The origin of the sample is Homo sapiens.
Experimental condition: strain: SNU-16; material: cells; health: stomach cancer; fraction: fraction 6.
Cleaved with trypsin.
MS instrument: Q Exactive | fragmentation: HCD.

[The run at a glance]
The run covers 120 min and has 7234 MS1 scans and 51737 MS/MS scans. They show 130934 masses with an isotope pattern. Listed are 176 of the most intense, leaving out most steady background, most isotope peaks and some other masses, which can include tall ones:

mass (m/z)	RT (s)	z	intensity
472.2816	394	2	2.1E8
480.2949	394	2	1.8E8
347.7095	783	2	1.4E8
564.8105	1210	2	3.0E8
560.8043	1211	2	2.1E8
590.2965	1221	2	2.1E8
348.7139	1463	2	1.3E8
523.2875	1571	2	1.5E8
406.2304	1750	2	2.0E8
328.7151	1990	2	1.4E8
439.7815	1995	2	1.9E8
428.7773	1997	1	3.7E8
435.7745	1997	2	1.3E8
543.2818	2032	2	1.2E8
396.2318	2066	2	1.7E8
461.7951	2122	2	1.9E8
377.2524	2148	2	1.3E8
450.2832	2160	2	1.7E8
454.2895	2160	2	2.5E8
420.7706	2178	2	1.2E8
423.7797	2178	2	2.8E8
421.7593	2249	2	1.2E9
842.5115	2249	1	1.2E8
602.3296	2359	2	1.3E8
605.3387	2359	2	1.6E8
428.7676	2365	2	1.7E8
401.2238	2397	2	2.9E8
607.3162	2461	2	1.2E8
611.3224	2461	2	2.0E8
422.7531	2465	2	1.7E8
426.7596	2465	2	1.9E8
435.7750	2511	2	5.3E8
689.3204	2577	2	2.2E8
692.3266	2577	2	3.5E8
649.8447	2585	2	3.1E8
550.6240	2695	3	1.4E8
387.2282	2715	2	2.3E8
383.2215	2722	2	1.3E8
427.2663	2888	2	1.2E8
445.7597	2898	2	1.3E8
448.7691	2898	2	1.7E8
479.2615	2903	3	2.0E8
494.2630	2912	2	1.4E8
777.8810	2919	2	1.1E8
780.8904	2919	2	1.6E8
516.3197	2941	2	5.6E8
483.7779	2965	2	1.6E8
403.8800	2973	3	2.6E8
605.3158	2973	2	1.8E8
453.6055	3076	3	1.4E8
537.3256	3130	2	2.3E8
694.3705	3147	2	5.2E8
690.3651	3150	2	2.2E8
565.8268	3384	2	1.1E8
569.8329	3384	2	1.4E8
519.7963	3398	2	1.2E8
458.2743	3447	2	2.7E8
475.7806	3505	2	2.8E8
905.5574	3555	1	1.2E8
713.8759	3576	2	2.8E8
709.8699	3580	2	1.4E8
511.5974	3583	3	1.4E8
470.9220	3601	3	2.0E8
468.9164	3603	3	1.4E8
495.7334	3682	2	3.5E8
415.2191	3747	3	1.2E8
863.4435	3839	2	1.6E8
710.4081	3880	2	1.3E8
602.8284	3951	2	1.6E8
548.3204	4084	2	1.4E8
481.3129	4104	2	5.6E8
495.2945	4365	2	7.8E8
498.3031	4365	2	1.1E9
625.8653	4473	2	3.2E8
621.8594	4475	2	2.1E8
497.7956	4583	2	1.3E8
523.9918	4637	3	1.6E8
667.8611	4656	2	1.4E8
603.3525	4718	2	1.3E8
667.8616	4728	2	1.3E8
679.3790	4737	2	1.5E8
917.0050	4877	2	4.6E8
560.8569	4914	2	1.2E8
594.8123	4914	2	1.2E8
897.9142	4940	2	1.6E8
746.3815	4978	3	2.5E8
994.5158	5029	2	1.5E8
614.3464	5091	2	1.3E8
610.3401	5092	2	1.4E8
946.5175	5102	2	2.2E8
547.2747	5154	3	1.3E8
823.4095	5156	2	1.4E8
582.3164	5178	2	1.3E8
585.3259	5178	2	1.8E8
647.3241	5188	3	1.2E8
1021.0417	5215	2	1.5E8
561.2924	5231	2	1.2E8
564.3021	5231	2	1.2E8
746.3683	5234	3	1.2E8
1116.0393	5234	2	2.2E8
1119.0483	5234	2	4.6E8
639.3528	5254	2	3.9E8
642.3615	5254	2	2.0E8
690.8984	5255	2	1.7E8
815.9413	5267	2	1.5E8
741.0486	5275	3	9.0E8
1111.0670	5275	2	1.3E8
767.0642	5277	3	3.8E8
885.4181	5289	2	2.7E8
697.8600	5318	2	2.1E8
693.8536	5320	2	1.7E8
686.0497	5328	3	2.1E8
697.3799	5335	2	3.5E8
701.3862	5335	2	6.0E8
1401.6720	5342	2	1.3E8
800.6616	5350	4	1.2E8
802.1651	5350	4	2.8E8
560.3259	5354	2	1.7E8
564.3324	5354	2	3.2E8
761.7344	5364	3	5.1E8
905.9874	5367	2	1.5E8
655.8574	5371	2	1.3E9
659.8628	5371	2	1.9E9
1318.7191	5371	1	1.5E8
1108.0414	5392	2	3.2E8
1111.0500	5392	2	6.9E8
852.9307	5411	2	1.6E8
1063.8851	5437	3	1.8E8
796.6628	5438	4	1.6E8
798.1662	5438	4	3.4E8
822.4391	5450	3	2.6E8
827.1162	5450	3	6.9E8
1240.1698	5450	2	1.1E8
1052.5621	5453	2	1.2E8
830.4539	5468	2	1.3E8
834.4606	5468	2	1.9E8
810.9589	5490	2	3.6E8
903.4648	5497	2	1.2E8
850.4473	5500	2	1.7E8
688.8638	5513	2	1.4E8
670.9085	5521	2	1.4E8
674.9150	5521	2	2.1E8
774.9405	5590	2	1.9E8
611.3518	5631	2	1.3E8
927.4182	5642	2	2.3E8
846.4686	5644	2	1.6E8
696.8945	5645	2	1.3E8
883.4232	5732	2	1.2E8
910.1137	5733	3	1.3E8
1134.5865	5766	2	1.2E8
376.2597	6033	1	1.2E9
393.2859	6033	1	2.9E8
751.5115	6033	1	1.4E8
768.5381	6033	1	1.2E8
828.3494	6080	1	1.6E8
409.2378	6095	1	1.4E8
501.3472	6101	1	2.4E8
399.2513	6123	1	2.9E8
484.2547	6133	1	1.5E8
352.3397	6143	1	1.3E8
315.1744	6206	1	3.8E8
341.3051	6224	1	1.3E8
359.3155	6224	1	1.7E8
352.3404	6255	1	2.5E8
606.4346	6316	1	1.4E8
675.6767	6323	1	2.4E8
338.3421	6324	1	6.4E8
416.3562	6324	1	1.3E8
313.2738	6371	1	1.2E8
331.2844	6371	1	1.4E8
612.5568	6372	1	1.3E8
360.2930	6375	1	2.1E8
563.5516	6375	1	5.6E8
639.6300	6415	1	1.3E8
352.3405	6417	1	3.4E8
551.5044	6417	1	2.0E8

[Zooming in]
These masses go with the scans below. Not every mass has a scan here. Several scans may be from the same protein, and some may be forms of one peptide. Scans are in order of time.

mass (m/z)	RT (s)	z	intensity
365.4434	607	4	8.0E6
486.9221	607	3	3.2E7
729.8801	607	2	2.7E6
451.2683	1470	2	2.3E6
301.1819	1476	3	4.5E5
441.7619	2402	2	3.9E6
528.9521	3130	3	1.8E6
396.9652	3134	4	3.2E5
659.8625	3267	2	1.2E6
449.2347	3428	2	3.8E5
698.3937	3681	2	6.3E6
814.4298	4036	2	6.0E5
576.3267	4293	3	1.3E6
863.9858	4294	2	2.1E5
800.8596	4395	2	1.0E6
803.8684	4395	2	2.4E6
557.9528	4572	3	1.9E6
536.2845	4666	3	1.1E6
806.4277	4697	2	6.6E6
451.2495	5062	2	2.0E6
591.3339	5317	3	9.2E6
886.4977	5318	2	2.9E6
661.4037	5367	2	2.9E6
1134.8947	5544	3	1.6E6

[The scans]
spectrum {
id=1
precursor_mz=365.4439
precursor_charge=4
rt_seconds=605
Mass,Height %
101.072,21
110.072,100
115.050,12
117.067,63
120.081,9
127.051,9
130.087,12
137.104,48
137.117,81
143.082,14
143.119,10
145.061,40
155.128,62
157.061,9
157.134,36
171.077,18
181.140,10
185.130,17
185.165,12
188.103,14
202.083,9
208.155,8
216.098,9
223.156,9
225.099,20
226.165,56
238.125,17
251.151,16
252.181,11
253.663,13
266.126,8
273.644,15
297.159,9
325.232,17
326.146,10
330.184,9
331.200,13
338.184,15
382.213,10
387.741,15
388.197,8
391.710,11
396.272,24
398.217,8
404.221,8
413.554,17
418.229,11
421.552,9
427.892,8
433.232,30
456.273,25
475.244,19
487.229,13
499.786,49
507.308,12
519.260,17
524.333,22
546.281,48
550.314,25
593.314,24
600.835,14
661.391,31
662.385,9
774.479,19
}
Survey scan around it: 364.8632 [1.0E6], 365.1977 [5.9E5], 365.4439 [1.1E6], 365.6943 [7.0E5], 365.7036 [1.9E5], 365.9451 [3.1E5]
Suggested sequence: GSNTTSHLHQAVAK(+8) [very high, 99%]
Source protein: Cytochrome b-c1 complex subunit 2, mitochondrial (UQCRC2, P22695)
Explained peaks: imm(H) 110.072, y1-H2O 137.117, a2 117.067, y1 155.128, y2 226.165, y9^2 499.786, b2 145.061, y6 661.391, y10^2 550.314, y8^2 456.273, y4 396.272, y5 524.333, imm(Q) 101.072, int(SH) 225.099, y7 774.479, int(SHLH) 475.244, y3 325.232, int(HL) 251.151, y7^2 387.741, int(SHL) 338.184, y11^2 600.835, int(NT-CO) 188.103, y6^2 331.200, y5-NH3 507.308, int(TSH) 326.146, b2-H2O 127.051, int(NT) 216.098, int(SN) 202.083, int(HL-CO) 223.156, int(HQ) 266.126, y2-H2O 208.155

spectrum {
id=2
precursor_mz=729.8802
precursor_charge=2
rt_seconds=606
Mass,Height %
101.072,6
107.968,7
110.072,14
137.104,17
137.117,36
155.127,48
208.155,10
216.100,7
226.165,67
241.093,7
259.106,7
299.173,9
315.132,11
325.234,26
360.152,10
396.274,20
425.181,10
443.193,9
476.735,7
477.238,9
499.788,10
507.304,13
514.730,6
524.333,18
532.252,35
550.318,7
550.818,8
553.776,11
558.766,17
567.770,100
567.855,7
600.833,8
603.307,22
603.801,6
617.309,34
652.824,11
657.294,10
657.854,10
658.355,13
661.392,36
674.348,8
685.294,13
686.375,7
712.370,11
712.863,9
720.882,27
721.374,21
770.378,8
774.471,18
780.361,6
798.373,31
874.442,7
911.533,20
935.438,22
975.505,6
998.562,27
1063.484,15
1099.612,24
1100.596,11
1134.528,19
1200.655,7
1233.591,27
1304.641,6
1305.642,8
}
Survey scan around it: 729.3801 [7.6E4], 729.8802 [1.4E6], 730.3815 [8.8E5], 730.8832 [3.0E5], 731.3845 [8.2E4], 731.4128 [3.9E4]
The same neutral mass as scan 1, in a different charge state and at about the same time. Recurring here: scan 1's y3, y4, y5, y6, y7, y9^2, y10^2 and y11^2.
Suggested sequence: GSNTTSHLHQAVAK(+8) [very high, 99%]
Source protein: Cytochrome b-c1 complex subunit 2, mitochondrial (UQCRC2, P22695)
Explained peaks: b11^2 567.770, y2 226.165, y1 155.127, y6 661.392, y1-H2O 137.117, b10^2 532.252, b12^2 617.309, b8 798.373, prec-H2O^2 720.882, b12 1233.591, y9 998.562, y3 325.234, y10 1099.612, b9 935.438, prec-NH3^2 721.374, y4 396.274, y8 911.533, b11 1134.528, y7 774.471, y5 524.333, b11-H2O^2 558.766, b10 1063.484, imm(H) 110.072, y12^2 iso1 658.355, b7 685.294, y5-NH3 507.304, b13^2 652.824, a7 657.294, y2-H2O 208.155, b4 360.152, y12^2 657.854, y9^2 499.788, b5-H2O 443.193, int(QAV) 299.173, b13 iso1 1305.642, y10^2 iso1 550.818, a8 770.378, y11^2 600.833, y10^2 550.318, b3-H2O 241.093, b3 259.106, y11 1200.655, int(NT) 216.100, b8-H2O 780.361, b13 1304.641, imm(Q) 101.072

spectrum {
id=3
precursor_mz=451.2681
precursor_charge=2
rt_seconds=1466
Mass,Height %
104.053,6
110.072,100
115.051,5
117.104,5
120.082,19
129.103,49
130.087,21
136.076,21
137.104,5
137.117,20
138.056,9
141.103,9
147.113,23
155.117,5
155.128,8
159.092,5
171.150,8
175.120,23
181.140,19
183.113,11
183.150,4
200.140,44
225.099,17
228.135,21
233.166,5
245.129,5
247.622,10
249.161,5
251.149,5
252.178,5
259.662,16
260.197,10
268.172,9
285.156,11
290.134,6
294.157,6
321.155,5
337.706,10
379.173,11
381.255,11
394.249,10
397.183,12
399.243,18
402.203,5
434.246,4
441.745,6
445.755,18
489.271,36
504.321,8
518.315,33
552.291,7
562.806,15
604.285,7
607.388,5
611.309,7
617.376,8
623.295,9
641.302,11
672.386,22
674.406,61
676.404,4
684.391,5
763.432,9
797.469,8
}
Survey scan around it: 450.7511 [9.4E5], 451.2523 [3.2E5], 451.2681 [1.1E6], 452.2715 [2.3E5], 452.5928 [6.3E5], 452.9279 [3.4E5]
Suggested sequence: NLGVHISR(+6) [high, 90%]
Source protein: Stromal membrane-associated protein 1 (SMAP1, Q8IYB5) (or a close relative)
Explained peaks: imm(H) 110.072, y6 674.406, a2 200.140, y4 518.315, b2 228.135, y1 181.140, y4^2 259.662, y3 381.255, b3 285.156, y7^2 394.249, y6^2 337.706, y2 268.172, int(GVH) 294.157

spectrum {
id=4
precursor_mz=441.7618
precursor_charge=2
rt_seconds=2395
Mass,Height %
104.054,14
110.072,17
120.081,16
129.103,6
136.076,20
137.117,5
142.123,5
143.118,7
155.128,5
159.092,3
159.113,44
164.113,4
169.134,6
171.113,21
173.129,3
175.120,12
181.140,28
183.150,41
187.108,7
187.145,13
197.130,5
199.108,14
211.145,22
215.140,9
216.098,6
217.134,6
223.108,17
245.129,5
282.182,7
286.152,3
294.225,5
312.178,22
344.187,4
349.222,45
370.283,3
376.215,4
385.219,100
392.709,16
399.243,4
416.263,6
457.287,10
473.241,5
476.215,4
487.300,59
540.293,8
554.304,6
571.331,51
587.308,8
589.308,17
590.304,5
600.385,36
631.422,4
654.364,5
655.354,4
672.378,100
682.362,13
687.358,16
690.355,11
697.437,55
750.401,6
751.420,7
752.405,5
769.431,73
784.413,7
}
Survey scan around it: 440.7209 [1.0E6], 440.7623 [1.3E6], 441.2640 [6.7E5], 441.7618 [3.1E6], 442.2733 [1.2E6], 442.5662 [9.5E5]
Suggested sequence: IPTNYLR(+6) [very high, 99%]
Source protein: Polyribonucleotide nucleotidyltransferase 1, mitochondrial (PNPT1, Q8TCS8)
Explained peaks: y6^2 385.219, y5 672.378, y6 769.431, y4 571.331, a2 183.150, y1 181.140, b2 211.145, int(PT-CO) 171.113, imm(Y) 136.076, int(PT) 199.108, y3 457.287, y6-H2O 751.420, int(TN) 216.098, y4-NH3 554.304, y2 294.225, y6-NH3 752.405, y5-H2O 654.364, y1-NH3 164.113, int(PTNY) 476.215, y5-NH3 655.354, y6-H2O^2 376.215

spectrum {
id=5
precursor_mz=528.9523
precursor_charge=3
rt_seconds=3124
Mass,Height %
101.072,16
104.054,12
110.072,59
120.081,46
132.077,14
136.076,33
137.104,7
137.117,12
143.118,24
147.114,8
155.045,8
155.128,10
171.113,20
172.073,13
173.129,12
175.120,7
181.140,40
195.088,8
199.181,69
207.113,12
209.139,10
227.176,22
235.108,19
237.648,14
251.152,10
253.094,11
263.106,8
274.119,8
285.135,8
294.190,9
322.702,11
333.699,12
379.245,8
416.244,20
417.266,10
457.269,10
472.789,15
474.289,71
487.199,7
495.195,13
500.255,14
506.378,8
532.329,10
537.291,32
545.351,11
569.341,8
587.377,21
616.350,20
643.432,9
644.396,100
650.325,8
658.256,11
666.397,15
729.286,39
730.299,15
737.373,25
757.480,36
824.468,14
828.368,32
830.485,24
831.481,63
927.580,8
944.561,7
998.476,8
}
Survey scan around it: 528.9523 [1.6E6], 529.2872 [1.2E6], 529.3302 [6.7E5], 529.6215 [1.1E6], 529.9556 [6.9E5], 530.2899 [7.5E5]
Suggested sequence: NQDHYAVLGLGHVR(+6) [very high, 99%]
Source protein: DnaJ homolog subfamily C member 2 (DNAJC2, Q99543)
Explained peaks: y6 644.396, y4 474.289, imm(H) 110.072, y1 181.140, b6 729.286, y7 757.480, imm(Y) 136.076, b7 828.368, int(AV-CO) 143.118, y5 587.377, int(AV) 171.113, int(YA) 235.108, imm(Q) 101.072, y4^2 237.648, b4 495.195, int(YA-CO) 207.113, b5 658.256, y6^2 322.702, int(DH) 253.094, y4-NH3 457.269, y3^2 209.139, y3 417.266, y5^2 294.190, y7^2 379.245, b9 998.476, int(GH) 195.088, y9 927.580

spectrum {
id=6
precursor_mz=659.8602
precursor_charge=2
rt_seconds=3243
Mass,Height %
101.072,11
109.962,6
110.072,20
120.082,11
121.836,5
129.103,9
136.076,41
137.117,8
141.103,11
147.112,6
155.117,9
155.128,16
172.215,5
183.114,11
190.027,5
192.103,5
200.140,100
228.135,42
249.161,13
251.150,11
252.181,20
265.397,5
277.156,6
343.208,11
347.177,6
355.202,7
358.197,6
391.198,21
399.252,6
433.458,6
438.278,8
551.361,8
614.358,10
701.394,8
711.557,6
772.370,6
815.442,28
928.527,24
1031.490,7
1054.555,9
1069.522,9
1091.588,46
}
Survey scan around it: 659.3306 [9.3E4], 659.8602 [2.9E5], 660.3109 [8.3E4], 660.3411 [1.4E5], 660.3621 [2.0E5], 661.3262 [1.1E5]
Suggested sequence: NIYLNSGLTSTK(+8) [very high, 99%]
Source protein: Disintegrin and metalloproteinase domain-containing protein 17 (ADAM17, P78536)
Explained peaks: a2 200.140, y10 1091.588, b2 228.135, imm(Y) 136.076, y8 815.442, y9 928.527, b3 391.198, y1 155.128, int(IY-CO) 249.161, y3 343.208, y6 614.358, y1-H2O 137.117, y7 701.394, int(IY) 277.156

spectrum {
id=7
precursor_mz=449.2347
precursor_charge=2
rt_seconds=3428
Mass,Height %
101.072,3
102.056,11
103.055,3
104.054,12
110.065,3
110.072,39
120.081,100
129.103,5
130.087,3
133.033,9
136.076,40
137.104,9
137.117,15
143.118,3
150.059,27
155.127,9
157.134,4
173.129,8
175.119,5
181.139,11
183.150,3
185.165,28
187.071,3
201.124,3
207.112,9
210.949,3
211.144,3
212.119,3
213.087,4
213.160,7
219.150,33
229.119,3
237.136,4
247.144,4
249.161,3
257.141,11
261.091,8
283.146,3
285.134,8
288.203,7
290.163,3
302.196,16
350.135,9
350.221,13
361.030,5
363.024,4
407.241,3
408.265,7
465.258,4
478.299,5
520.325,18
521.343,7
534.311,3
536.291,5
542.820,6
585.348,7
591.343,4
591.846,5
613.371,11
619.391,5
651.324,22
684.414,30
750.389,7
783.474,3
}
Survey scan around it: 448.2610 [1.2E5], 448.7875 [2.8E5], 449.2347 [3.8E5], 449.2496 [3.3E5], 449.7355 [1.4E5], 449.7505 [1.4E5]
Suggested sequence: FVDAYFK(+8) [high, 95%]
Source protein: Acetyl-coenzyme A synthetase 2-like, mitochondrial (ACSS1, Q9NUB1)
Explained peaks: imm(F) 120.081, imm(Y) 136.076, a2 219.150, y5 651.324, y2 302.196, y1-H2O 137.117, y1 155.127, int(DAY) 350.135, y6 750.389, y4 536.291, b2 247.144, y3 465.258

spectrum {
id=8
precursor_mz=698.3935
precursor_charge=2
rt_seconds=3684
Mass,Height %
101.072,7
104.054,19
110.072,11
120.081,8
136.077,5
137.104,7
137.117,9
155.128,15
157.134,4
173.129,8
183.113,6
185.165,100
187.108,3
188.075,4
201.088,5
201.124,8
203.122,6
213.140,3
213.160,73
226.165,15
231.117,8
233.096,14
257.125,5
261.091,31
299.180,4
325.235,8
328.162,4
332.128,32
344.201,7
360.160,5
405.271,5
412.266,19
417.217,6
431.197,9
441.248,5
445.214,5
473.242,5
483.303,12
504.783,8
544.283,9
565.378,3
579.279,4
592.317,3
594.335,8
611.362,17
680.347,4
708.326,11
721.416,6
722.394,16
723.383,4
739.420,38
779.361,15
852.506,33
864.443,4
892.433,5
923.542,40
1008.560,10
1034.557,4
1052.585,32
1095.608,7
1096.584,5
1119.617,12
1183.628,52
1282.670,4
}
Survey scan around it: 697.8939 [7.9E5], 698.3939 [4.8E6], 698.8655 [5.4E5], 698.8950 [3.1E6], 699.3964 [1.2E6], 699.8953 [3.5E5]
Suggested sequence: IVMEAIQQASVAK(+8) [very high, 99%]
Source protein: Polyribonucleotide nucleotidyltransferase 1, mitochondrial (PNPT1, Q8TCS8)
Explained peaks: a2 185.165, b2 213.160, y11 1183.628, y9 923.542, y7 739.420, y8 852.506, int(MEA) 332.128, y10 1052.585, int(ME) 261.091, imm(M) 104.054, y4 412.266, y6 611.362, y7-NH3 722.394, y2 226.165, y1 155.128, int(ME-CO) 233.096, y5 483.303, y1-H2O 137.117, int(VMEA) 431.197, b5 544.283, y6-NH3 594.335, int(VM) 231.117, y3 325.235, imm(Q) 101.072, b3 344.201, y7-H2O 721.416, int(VM-CO) 203.122, b4 473.242, int(MEAI) 445.214, int(EA) 201.088, int(QQ) 257.125, int(VME) 360.160, int(AIQQ) 441.248, int(QQA) 328.162, y11^2 592.317, int(SV) 187.108

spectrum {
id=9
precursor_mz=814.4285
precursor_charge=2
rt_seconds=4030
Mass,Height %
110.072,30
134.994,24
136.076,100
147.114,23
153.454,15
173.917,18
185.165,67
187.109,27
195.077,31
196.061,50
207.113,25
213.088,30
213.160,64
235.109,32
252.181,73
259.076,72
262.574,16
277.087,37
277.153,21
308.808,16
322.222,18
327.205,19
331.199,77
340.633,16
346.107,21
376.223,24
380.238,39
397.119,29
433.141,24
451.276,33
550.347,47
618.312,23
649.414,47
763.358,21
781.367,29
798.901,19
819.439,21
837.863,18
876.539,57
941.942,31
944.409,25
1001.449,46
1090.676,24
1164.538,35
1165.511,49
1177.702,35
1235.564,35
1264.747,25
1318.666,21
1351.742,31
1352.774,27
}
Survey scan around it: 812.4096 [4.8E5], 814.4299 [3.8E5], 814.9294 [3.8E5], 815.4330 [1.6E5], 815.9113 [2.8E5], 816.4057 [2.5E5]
Suggested sequence: EM(ox)SSSTLNLVVAGAPK(+8) [very high, 99%]
Source protein: Polyribonucleotide nucleotidyltransferase 1, mitochondrial (PNPT1, Q8TCS8)
Explained peaks: y2 252.181, b2-H2O 259.076, y9 876.539, y6 550.347, y7 649.414, y4 380.238, b2 277.087, y12 1177.702, y5 451.276, b2-CH4SO 213.088, y13 1264.747, y11 1090.676, b4-H2O 433.141, b3-H2O 346.107, int(NLV) 327.205

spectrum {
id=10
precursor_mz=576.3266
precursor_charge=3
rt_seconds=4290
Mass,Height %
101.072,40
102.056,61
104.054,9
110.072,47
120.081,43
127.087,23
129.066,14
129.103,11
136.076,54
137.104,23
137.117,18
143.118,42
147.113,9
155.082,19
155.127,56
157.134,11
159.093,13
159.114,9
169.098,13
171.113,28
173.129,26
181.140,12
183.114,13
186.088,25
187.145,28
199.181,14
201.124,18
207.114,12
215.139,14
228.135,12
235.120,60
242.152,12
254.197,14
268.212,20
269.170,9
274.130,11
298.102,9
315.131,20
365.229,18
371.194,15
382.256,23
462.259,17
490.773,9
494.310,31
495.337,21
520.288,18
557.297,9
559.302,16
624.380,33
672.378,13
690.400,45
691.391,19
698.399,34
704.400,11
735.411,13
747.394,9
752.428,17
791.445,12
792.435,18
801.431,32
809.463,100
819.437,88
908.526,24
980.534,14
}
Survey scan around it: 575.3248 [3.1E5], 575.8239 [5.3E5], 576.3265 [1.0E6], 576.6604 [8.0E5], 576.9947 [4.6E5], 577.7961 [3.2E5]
Suggested sequence: HPTALGLEVGQEIQVK(+8) [very high, 99%]
Source protein: Polyribonucleotide nucleotidyltransferase 1, mitochondrial (PNPT1, Q8TCS8)
Explained peaks: y7 809.463, b8 819.437, imm(E) 102.056, b2 235.120, y1 155.127, imm(H) 110.072, b7 690.400, int(LG-CO) 143.118, imm(Q) 101.072, y5 624.380, b8-H2O 801.431, int(LG) 171.113, int(GQ) 186.088, y8 908.526, y3 382.256, y4 495.337, int(GQE) 315.131, b5 520.288, y1-H2O 137.117, y3-NH3 365.229, y7-NH3 792.435, y6 752.428, b6-H2O 559.302, int(QEI) 371.194, y2 254.197, b7-H2O 672.378, y6-NH3 735.411, y7-H2O 791.445, int(QV) 228.135, int(IQ) 242.152

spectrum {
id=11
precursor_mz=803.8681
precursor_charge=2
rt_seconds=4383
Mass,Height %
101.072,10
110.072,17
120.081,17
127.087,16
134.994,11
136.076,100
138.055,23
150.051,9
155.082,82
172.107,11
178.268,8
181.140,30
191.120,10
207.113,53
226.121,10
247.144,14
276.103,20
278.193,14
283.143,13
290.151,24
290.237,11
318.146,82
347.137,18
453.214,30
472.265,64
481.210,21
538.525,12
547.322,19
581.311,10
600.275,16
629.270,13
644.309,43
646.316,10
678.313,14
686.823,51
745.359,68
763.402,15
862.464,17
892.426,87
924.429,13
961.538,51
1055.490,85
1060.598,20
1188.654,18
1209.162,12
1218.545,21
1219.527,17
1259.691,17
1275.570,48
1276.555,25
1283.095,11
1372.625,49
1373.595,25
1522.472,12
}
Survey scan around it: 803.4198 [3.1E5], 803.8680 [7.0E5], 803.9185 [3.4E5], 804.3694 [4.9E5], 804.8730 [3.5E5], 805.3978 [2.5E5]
Suggested sequence: AYPGYYFTGDGAYR(+6) [very high, 99%]
Source protein: Acetyl-coenzyme A synthetase 2-like, mitochondrial (ACSS1, Q9NUB1)
Explained peaks: imm(Y) 136.076, y8 892.426, y9 1055.490, int(YPG) 318.146, int(PG) 155.082, y7 745.359, y4 472.265, a2 207.113, y12^2 686.823, y12 1372.625, y11 1275.570, y6 644.309, y1 181.140, y10 1218.545, int(YPGY) 481.210, imm(F) 120.081, int(PG-CO) 127.087, y12-NH3^2 678.313

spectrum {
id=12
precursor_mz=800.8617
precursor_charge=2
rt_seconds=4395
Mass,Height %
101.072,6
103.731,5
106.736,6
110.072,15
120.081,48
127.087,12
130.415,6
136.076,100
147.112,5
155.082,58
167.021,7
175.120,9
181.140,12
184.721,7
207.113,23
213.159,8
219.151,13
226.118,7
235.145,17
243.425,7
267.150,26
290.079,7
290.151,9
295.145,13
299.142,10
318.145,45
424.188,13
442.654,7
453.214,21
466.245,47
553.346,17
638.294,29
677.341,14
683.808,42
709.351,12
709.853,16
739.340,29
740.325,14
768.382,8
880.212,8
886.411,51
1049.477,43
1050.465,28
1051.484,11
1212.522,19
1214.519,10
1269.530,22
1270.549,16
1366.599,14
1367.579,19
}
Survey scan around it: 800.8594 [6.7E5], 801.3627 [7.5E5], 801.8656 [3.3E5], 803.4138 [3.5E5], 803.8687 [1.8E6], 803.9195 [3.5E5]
Against scan 11, the neutral mass is about 6.01 Da lighter. Shifted by that mass: scan 11's y4 to 466.245, y6 to 638.294, y7 to 739.340, y8 to 886.411, y9 to 1049.477.
Suggested sequence: AYPGYYFTGDGAYR [very high, 99%]
Source protein: Acetyl-coenzyme A synthetase 2-like, mitochondrial (ACSS1, Q9NUB1)
Explained peaks: imm(Y) 136.076, int(PG) 155.082, y8 886.411, imm(F) 120.081, y4 466.245, int(YPG) 318.145, y9 1049.477, y12^2 683.808, y7 739.340, y6 638.294, a2 207.113, y10 1212.522, y12 1366.599, int(PG-CO) 127.087, y1 175.120

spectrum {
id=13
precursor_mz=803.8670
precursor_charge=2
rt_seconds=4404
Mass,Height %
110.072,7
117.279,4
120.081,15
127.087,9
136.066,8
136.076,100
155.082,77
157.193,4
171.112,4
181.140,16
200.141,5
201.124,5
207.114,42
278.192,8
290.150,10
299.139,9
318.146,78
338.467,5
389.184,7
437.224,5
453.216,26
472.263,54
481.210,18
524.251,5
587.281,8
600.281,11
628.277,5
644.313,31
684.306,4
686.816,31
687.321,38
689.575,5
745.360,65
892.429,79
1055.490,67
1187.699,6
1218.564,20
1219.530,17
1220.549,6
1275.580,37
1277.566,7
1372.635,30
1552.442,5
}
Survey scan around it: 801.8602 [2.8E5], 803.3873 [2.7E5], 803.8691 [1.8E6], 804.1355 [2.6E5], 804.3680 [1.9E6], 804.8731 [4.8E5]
The same precursor as scan 11 and at about the same time. Recurring here: that scan's y6, y7, y8, y9, y10, y11, y12 and y12^2.
Suggested sequence: AYPGYYFTGDGAYR(+6) [very high, 99%]
Source protein: Acetyl-coenzyme A synthetase 2-like, mitochondrial (ACSS1, Q9NUB1)
Explained peaks: imm(Y) 136.076, y8 892.429, int(YPG) 318.146, int(PG) 155.082, y9 1055.490, y7 745.360, y4 472.263, a2 207.114, y12^2 iso1 687.321, y11 1275.580, y6 644.313, y12^2 686.816, y12 1372.635, y10 1218.564, int(YPGY) 481.210, y1 181.140, imm(F) 120.081, int(PG-CO) 127.087, b4 389.184, int(PGYYF) 628.277

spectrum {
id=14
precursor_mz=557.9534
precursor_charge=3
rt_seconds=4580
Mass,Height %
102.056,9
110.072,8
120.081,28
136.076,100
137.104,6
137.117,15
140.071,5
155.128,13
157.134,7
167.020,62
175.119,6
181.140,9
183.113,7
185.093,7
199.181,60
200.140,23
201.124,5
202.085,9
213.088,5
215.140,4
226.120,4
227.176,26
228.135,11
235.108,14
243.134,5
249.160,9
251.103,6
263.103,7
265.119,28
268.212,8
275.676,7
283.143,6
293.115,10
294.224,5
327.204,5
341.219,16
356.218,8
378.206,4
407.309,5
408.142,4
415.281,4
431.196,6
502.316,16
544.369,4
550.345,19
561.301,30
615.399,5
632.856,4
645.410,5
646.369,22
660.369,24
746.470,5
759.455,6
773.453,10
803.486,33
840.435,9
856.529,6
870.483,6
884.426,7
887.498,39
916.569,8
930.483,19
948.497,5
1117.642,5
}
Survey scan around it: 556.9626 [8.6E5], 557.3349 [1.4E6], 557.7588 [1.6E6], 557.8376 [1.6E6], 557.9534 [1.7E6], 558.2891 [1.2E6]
Suggested sequence: YEDFSNLGTTHLLR(+6) [very high, 99%]
Source protein: Cytochrome b-c1 complex subunit 2, mitochondrial (UQCRC2, P22695)
Explained peaks: imm(Y) 136.076, y7 803.486, a2 265.119, imm(F) 120.081, b2 293.115, imm(E) 102.056, y1 181.140, y8 916.569, imm(H) 110.072, y3 407.309, y6 746.470, y10 1117.642, y2 294.224, y5 645.410, b3 408.142, y4 544.369, y11^2 632.856

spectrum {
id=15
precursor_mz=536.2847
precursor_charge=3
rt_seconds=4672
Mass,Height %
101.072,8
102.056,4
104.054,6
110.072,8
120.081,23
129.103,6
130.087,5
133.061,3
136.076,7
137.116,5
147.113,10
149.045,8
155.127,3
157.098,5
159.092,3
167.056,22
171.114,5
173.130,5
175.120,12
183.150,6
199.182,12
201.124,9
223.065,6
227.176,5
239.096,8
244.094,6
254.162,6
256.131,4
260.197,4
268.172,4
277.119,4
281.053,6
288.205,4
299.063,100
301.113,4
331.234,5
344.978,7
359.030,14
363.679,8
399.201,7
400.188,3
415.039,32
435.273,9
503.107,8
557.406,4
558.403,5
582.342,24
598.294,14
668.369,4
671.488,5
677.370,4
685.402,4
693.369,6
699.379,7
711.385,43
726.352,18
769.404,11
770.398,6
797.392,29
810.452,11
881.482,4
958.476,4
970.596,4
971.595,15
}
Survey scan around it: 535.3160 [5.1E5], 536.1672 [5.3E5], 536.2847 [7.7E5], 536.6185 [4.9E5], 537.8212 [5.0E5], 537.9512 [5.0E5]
Suggested sequence: RPQTDQAVEFFIR [very high, 99%]
Source protein: Stromal membrane-associated protein 1 (SMAP1, Q8IYB5)
Explained peaks: y5 711.385, b7 797.392, y4 582.342, imm(F) 120.081, b6 726.352, b5 598.294, y1 175.120, y6 810.452, y3 435.273, b6^2 363.679, imm(Q) 101.072, b7^2 399.201, b2 254.162, y5-H2O 693.369, y2 288.205, y7 881.482, imm(E) 102.056

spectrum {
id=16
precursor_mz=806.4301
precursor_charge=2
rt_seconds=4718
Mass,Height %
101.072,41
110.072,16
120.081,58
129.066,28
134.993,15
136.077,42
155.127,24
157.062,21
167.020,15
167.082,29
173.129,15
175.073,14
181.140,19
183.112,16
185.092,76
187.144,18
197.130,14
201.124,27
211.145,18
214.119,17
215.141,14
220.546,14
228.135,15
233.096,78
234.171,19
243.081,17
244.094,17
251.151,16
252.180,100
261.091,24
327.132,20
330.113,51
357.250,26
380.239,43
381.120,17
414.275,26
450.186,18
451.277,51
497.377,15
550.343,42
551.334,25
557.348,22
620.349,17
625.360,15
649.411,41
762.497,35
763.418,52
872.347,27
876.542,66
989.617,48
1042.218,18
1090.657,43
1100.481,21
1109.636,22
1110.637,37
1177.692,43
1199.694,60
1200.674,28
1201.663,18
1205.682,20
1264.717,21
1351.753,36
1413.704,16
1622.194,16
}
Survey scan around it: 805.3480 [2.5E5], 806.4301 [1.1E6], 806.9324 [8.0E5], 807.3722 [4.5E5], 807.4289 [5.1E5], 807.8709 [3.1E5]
Compared with scan 9, this peptide measures about 16.00 Da lighter. Recurring here: scan 9's y2, y4, y5, y6, y7, y9, y11 and y12. Shifted by that mass: that scan's b2 to 261.091.
Suggested sequence: EMSSSTLNLVVAGAPK(+8) [very high, 99%]
Source protein: Polyribonucleotide nucleotidyltransferase 1, mitochondrial (PNPT1, Q8TCS8)
Explained peaks: y2 252.180, a2 233.096, y9 876.542, y5 451.277, b3-H2O 330.113, y10 989.617, y11 1090.657, y4 380.239, y12 1177.692, y6 550.343, int(AG-CO) 101.072, y7 649.411, y14 1351.753, y8 762.497, int(AG) 129.066, y1 155.127, b2 261.091, y13 1264.717, int(SS-H2O) 157.062, y2-H2O 234.171, b2-H2O 243.081, int(LN) 228.135, int(SS) 175.073

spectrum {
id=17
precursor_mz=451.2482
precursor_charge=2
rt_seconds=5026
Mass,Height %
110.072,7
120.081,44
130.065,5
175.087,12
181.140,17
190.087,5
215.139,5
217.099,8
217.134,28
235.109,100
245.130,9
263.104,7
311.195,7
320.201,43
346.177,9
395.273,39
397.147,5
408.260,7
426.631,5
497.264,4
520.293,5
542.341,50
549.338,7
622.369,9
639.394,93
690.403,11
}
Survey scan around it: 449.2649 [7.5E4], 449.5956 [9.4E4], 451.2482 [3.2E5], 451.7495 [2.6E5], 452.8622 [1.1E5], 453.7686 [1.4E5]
Suggested sequence: DFPFTIR(+6) [very high, 98%]
Source protein: Polyribonucleotide nucleotidyltransferase 1, mitochondrial (PNPT1, Q8TCS8)
Explained peaks: a2 235.109, y5 639.394, y4 542.341, imm(F) 120.081, y5^2 320.201, y3 395.273, int(FP-CO) 217.134, y1 181.140, int(PFT) 346.177, int(FP) 245.130, y5-NH3 622.369, b2 263.104, y5-H2O^2 311.195, int(TI) 215.139

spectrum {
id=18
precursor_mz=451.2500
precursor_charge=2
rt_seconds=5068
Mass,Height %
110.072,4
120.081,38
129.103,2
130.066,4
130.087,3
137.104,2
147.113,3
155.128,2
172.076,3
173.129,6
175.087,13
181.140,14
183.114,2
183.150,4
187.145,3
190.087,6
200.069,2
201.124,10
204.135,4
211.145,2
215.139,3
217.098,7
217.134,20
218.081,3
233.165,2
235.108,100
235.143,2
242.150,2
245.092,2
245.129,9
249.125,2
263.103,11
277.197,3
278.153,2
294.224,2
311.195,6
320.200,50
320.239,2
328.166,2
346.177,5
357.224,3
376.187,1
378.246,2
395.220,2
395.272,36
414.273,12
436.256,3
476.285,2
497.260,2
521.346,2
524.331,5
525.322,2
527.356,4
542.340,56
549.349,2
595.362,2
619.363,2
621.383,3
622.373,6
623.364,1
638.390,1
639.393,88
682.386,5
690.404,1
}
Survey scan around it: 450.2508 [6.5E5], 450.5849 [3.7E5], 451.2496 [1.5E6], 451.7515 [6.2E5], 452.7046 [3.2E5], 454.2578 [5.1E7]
Same precursor as scan 17. Shared peaks include scan 17's b2, y1, y3, y4, y5 and y5^2.
Suggested sequence: DFPFTIR(+6) [very high, 99%]
Source protein: Polyribonucleotide nucleotidyltransferase 1, mitochondrial (PNPT1, Q8TCS8)
Explained peaks: a2 235.108, y5 639.393, y4 542.340, y5^2 320.200, imm(F) 120.081, y3 395.272, int(FP-CO) 217.134, y1 181.140, b2 263.103, int(FP) 245.129, y5-H2O^2 311.195, y5-NH3 622.373, y4-H2O 524.331, int(PFT) 346.177, int(TI-CO) 187.145, y5-H2O 621.383, y2-NH3 277.197, int(TI) 215.139, y3-NH3 378.246, y2 294.224, int(FT) 249.125, int(PFT-H2O) 328.166, b2-H2O 245.092

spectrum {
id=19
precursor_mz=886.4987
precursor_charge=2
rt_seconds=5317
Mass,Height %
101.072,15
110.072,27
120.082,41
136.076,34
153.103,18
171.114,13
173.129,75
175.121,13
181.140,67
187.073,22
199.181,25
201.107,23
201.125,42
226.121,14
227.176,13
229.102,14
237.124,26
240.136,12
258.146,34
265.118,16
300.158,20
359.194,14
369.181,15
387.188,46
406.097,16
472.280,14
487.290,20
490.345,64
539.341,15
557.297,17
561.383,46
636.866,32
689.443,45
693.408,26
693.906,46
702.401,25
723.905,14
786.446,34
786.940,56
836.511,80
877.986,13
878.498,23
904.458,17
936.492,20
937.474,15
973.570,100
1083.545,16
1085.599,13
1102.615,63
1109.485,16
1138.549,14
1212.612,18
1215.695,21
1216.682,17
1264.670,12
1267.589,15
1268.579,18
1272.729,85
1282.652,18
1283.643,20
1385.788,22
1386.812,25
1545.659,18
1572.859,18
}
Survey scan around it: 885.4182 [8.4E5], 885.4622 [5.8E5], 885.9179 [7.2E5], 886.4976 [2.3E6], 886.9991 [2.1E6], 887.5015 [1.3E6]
Suggested sequence: SLGELGLEHFQAPLVR(+6) [very high, 99%]
Source protein: Opioid growth factor receptor (OGFR, Q9NZT2)
Explained peaks: y8 973.570, y11 1272.729, y7 836.511, a2 173.129, y1 181.140, y4 490.345, y9 1102.615, y5 561.383, b4 387.188, y6 689.443, b2 201.125, imm(F) 120.082, y14^2 786.446, b3 258.146, y11^2 636.866, imm(H) 110.072, y12^2 693.408, int(GE) 187.073, y12 1385.788, y10 1215.695, int(LGE) 300.158, y8^2 487.290, b9 936.492, b12 1282.652, b6 557.297, b10 1083.545, b4-H2O 369.181, imm(Q) 101.072, a4 359.194, y9-NH3 1085.599, prec-NH3^2 877.986, int(LG) 171.114, b3-H2O 240.136

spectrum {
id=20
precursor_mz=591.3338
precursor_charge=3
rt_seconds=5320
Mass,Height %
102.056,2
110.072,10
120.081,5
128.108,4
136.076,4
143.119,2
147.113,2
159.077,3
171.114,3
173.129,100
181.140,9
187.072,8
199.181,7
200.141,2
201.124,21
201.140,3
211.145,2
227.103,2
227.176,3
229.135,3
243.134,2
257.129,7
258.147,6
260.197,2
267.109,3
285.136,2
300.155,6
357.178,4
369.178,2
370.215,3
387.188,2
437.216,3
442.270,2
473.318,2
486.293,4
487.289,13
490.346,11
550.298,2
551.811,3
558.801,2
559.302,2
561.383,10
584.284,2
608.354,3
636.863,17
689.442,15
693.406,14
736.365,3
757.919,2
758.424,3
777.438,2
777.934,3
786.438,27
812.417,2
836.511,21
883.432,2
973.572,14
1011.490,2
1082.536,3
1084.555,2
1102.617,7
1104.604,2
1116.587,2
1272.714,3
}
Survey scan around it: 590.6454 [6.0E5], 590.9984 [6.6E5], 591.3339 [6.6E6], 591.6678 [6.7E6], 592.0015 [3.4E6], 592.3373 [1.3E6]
Same neutral mass as scan 19, in a different charge state and at about the same time. The peaks in common include that scan's y7, y8, y8^2, y9, y11, y11^2, y12^2 and y14^2.
Suggested sequence: SLGELGLEHFQAPLVR(+6) [very high, 99%]
Source protein: Opioid growth factor receptor (OGFR, Q9NZT2)
Explained peaks: a2 173.129, y14^2 786.438, y7 836.511, b2 201.124, y11^2 636.863, y6 689.442, y12^2 693.406, y8 973.572, y8^2 487.289, y4 490.346, y5 561.383, imm(H) 110.072, y1 181.140, int(GE) 187.072, y9 1102.617, int(LGE) 300.155, b3 258.147, imm(F) 120.081, int(GELG) 357.178, int(LG) 171.114, y11 1272.714, y9^2 551.811, int(EH) 267.109, int(GE-CO) 159.077, y14-H2O^2 iso1 777.934, y10^2 608.354, int(GLEH) 437.216, b4 387.188, int(LG-CO) 143.119, int(EL) 243.134, int(HF) 285.136, imm(E) 102.056, y14-H2O^2 777.438, y4-NH3 473.318, b4-H2O 369.178, int(PL) 211.145

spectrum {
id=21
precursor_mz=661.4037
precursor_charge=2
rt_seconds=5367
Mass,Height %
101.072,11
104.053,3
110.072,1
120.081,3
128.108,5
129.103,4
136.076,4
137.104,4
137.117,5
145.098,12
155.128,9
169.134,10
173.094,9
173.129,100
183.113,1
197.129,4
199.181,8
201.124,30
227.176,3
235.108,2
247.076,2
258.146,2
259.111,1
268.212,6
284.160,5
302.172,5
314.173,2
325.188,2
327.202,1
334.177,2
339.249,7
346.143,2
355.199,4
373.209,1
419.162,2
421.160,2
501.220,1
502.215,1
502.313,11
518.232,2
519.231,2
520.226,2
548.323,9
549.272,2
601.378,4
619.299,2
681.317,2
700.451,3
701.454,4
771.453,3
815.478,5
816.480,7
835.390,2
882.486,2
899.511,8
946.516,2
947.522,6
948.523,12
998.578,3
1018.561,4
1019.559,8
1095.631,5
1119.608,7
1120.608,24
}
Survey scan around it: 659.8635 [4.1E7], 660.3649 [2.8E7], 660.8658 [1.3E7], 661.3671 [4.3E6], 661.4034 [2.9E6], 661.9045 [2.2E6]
Suggested sequence: LLPVQENFLLK(+8) [high, 90%]
Source protein: Calbindin (CALB1, P05937) (or a close relative)
Explained peaks: imm(Q) 101.072, y9^2 548.323, y1 155.128, y7 899.511, a2 199.181, y2 268.212, y9 1095.631, y1-H2O 137.117, y8 998.578, b2 227.176, imm(F) 120.081, y6 771.453, y7-NH3 882.486

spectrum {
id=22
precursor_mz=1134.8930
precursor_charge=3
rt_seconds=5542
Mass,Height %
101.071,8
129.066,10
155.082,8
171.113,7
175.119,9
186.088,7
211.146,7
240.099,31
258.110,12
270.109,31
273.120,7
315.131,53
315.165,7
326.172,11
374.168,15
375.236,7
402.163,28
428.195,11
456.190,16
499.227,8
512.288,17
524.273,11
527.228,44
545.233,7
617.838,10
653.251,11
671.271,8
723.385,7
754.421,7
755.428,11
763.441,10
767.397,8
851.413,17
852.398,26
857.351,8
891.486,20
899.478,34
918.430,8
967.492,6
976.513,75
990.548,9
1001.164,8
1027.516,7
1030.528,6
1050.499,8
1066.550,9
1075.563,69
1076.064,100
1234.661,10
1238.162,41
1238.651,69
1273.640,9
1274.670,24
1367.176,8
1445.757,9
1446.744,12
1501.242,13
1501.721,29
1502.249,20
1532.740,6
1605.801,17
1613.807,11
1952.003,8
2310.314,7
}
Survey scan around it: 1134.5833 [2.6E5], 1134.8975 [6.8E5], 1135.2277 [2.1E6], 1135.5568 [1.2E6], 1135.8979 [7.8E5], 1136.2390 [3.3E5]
Suggested sequence: (ac)-SQGSPGDWAPLDPTPGPPASPNPFVHELHLSR [very high, 99%]
Source protein: Lysophospholipid acyltransferase LPCAT4 (LPCAT4, Q643R3)
Explained peaks: y20^2 iso1 1076.064, y18^2 976.513, y20^2 1075.563, b3 315.131, int(PGDWA) 527.228, y23^2 1238.162, y16^2 899.478, int(PGD) 270.109, b2-H2O 240.099, b4 402.163, y7 891.486, y4 512.288, int(PGDW) 456.190, a4 374.168, y28^2 1501.242, b2 258.110, int(PLD) 326.172, b7-H2O 653.251, int(PLDPT) 524.273, y10 1234.661, y10^2 617.838, y1 175.119, y24^2 1273.640, y8 990.548, y20-H2O^2 1066.550, y12 1445.757, b7 671.271, y18 1952.003, b8 857.351, imm(Q) 101.071, int(PG) 155.082, int(PL) 211.146, y12^2 723.385, int(QG) 186.088, y3 375.236, int(QGS) 273.120, y6 754.421, y18-H2O^2 967.492

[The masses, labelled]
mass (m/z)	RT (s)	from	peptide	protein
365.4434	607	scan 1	GSNTTSHLHQAVAK(+8)	UQCRC2
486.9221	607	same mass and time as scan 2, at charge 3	GSNTTSHLHQAVAK(+8)	UQCRC2
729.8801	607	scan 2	GSNTTSHLHQAVAK(+8)	UQCRC2
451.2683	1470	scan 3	NLGVHISR(+6)	SMAP1 (or a close relative)
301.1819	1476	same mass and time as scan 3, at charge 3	NLGVHISR(+6)	SMAP1 (or a close relative)
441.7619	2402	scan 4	IPTNYLR(+6)	PNPT1
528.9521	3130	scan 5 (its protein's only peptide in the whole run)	NQDHYAVLGLGHVR(+6)	DNAJC2 (rests on one peptide)
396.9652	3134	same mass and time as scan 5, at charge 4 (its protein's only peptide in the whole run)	NQDHYAVLGLGHVR(+6)	DNAJC2 (rests on one peptide)
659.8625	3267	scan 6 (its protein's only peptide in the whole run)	NIYLNSGLTSTK(+8)	ADAM17 (rests on one peptide)
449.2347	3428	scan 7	FVDAYFK(+8)	ACSS1
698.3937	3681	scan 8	IVMEAIQQASVAK(+8)	PNPT1
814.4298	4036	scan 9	EM(ox)SSSTLNLVVAGAPK(+8)	PNPT1
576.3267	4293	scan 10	HPTALGLEVGQEIQVK(+8)	PNPT1
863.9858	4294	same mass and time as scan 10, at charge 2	HPTALGLEVGQEIQVK(+8)	PNPT1
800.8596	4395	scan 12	AYPGYYFTGDGAYR	ACSS1
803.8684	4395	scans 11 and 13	AYPGYYFTGDGAYR(+6)	ACSS1
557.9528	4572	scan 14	YEDFSNLGTTHLLR(+6)	UQCRC2
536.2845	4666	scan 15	RPQTDQAVEFFIR	SMAP1
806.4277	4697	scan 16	EMSSSTLNLVVAGAPK(+8)	PNPT1
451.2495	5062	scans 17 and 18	DFPFTIR(+6)	PNPT1
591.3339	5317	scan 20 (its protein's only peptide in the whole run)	SLGELGLEHFQAPLVR(+6)	OGFR (rests on one peptide)
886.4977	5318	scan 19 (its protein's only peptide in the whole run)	SLGELGLEHFQAPLVR(+6)	OGFR (rests on one peptide)
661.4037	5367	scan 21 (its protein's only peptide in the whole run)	LLPVQENFLLK(+8)	CALB1 (or a close relative) (rests on one peptide)
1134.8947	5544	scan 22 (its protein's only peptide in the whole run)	(ac)-SQGSPGDWAPLDPTPGPPASPNPFVHELHLSR	LPCAT4 (rests on one peptide)

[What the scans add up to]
- Scans 1, 2 and 14: 2 peptides of Cytochrome b-c1 complex subunit 2, mitochondrial (UQCRC2, P22695). These scans cover residues 71-84 and 302-315 of its 453 residues.
- Scans 3 and 15: 2 peptides of Stromal membrane-associated protein 1 (SMAP1, Q8IYB5). These scans cover residues 62-69 and 108-120 of its 467 residues. 1 of the peptides could also come from a close relative.
- Scans 4, 8, 9, 10, 16, 17 and 18: 5 peptides of Polyribonucleotide nucleotidyltransferase 1, mitochondrial (PNPT1, Q8TCS8). These scans cover residues 112-118, 208-223, 465-471, 570-582 and 719-734 of its 783 residues.
- Scans 7, 11, 12 and 13: 2 peptides of Acetyl-coenzyme A synthetase 2-like, mitochondrial (ACSS1, Q9NUB1). These scans cover residues 517-537 of its 689 residues.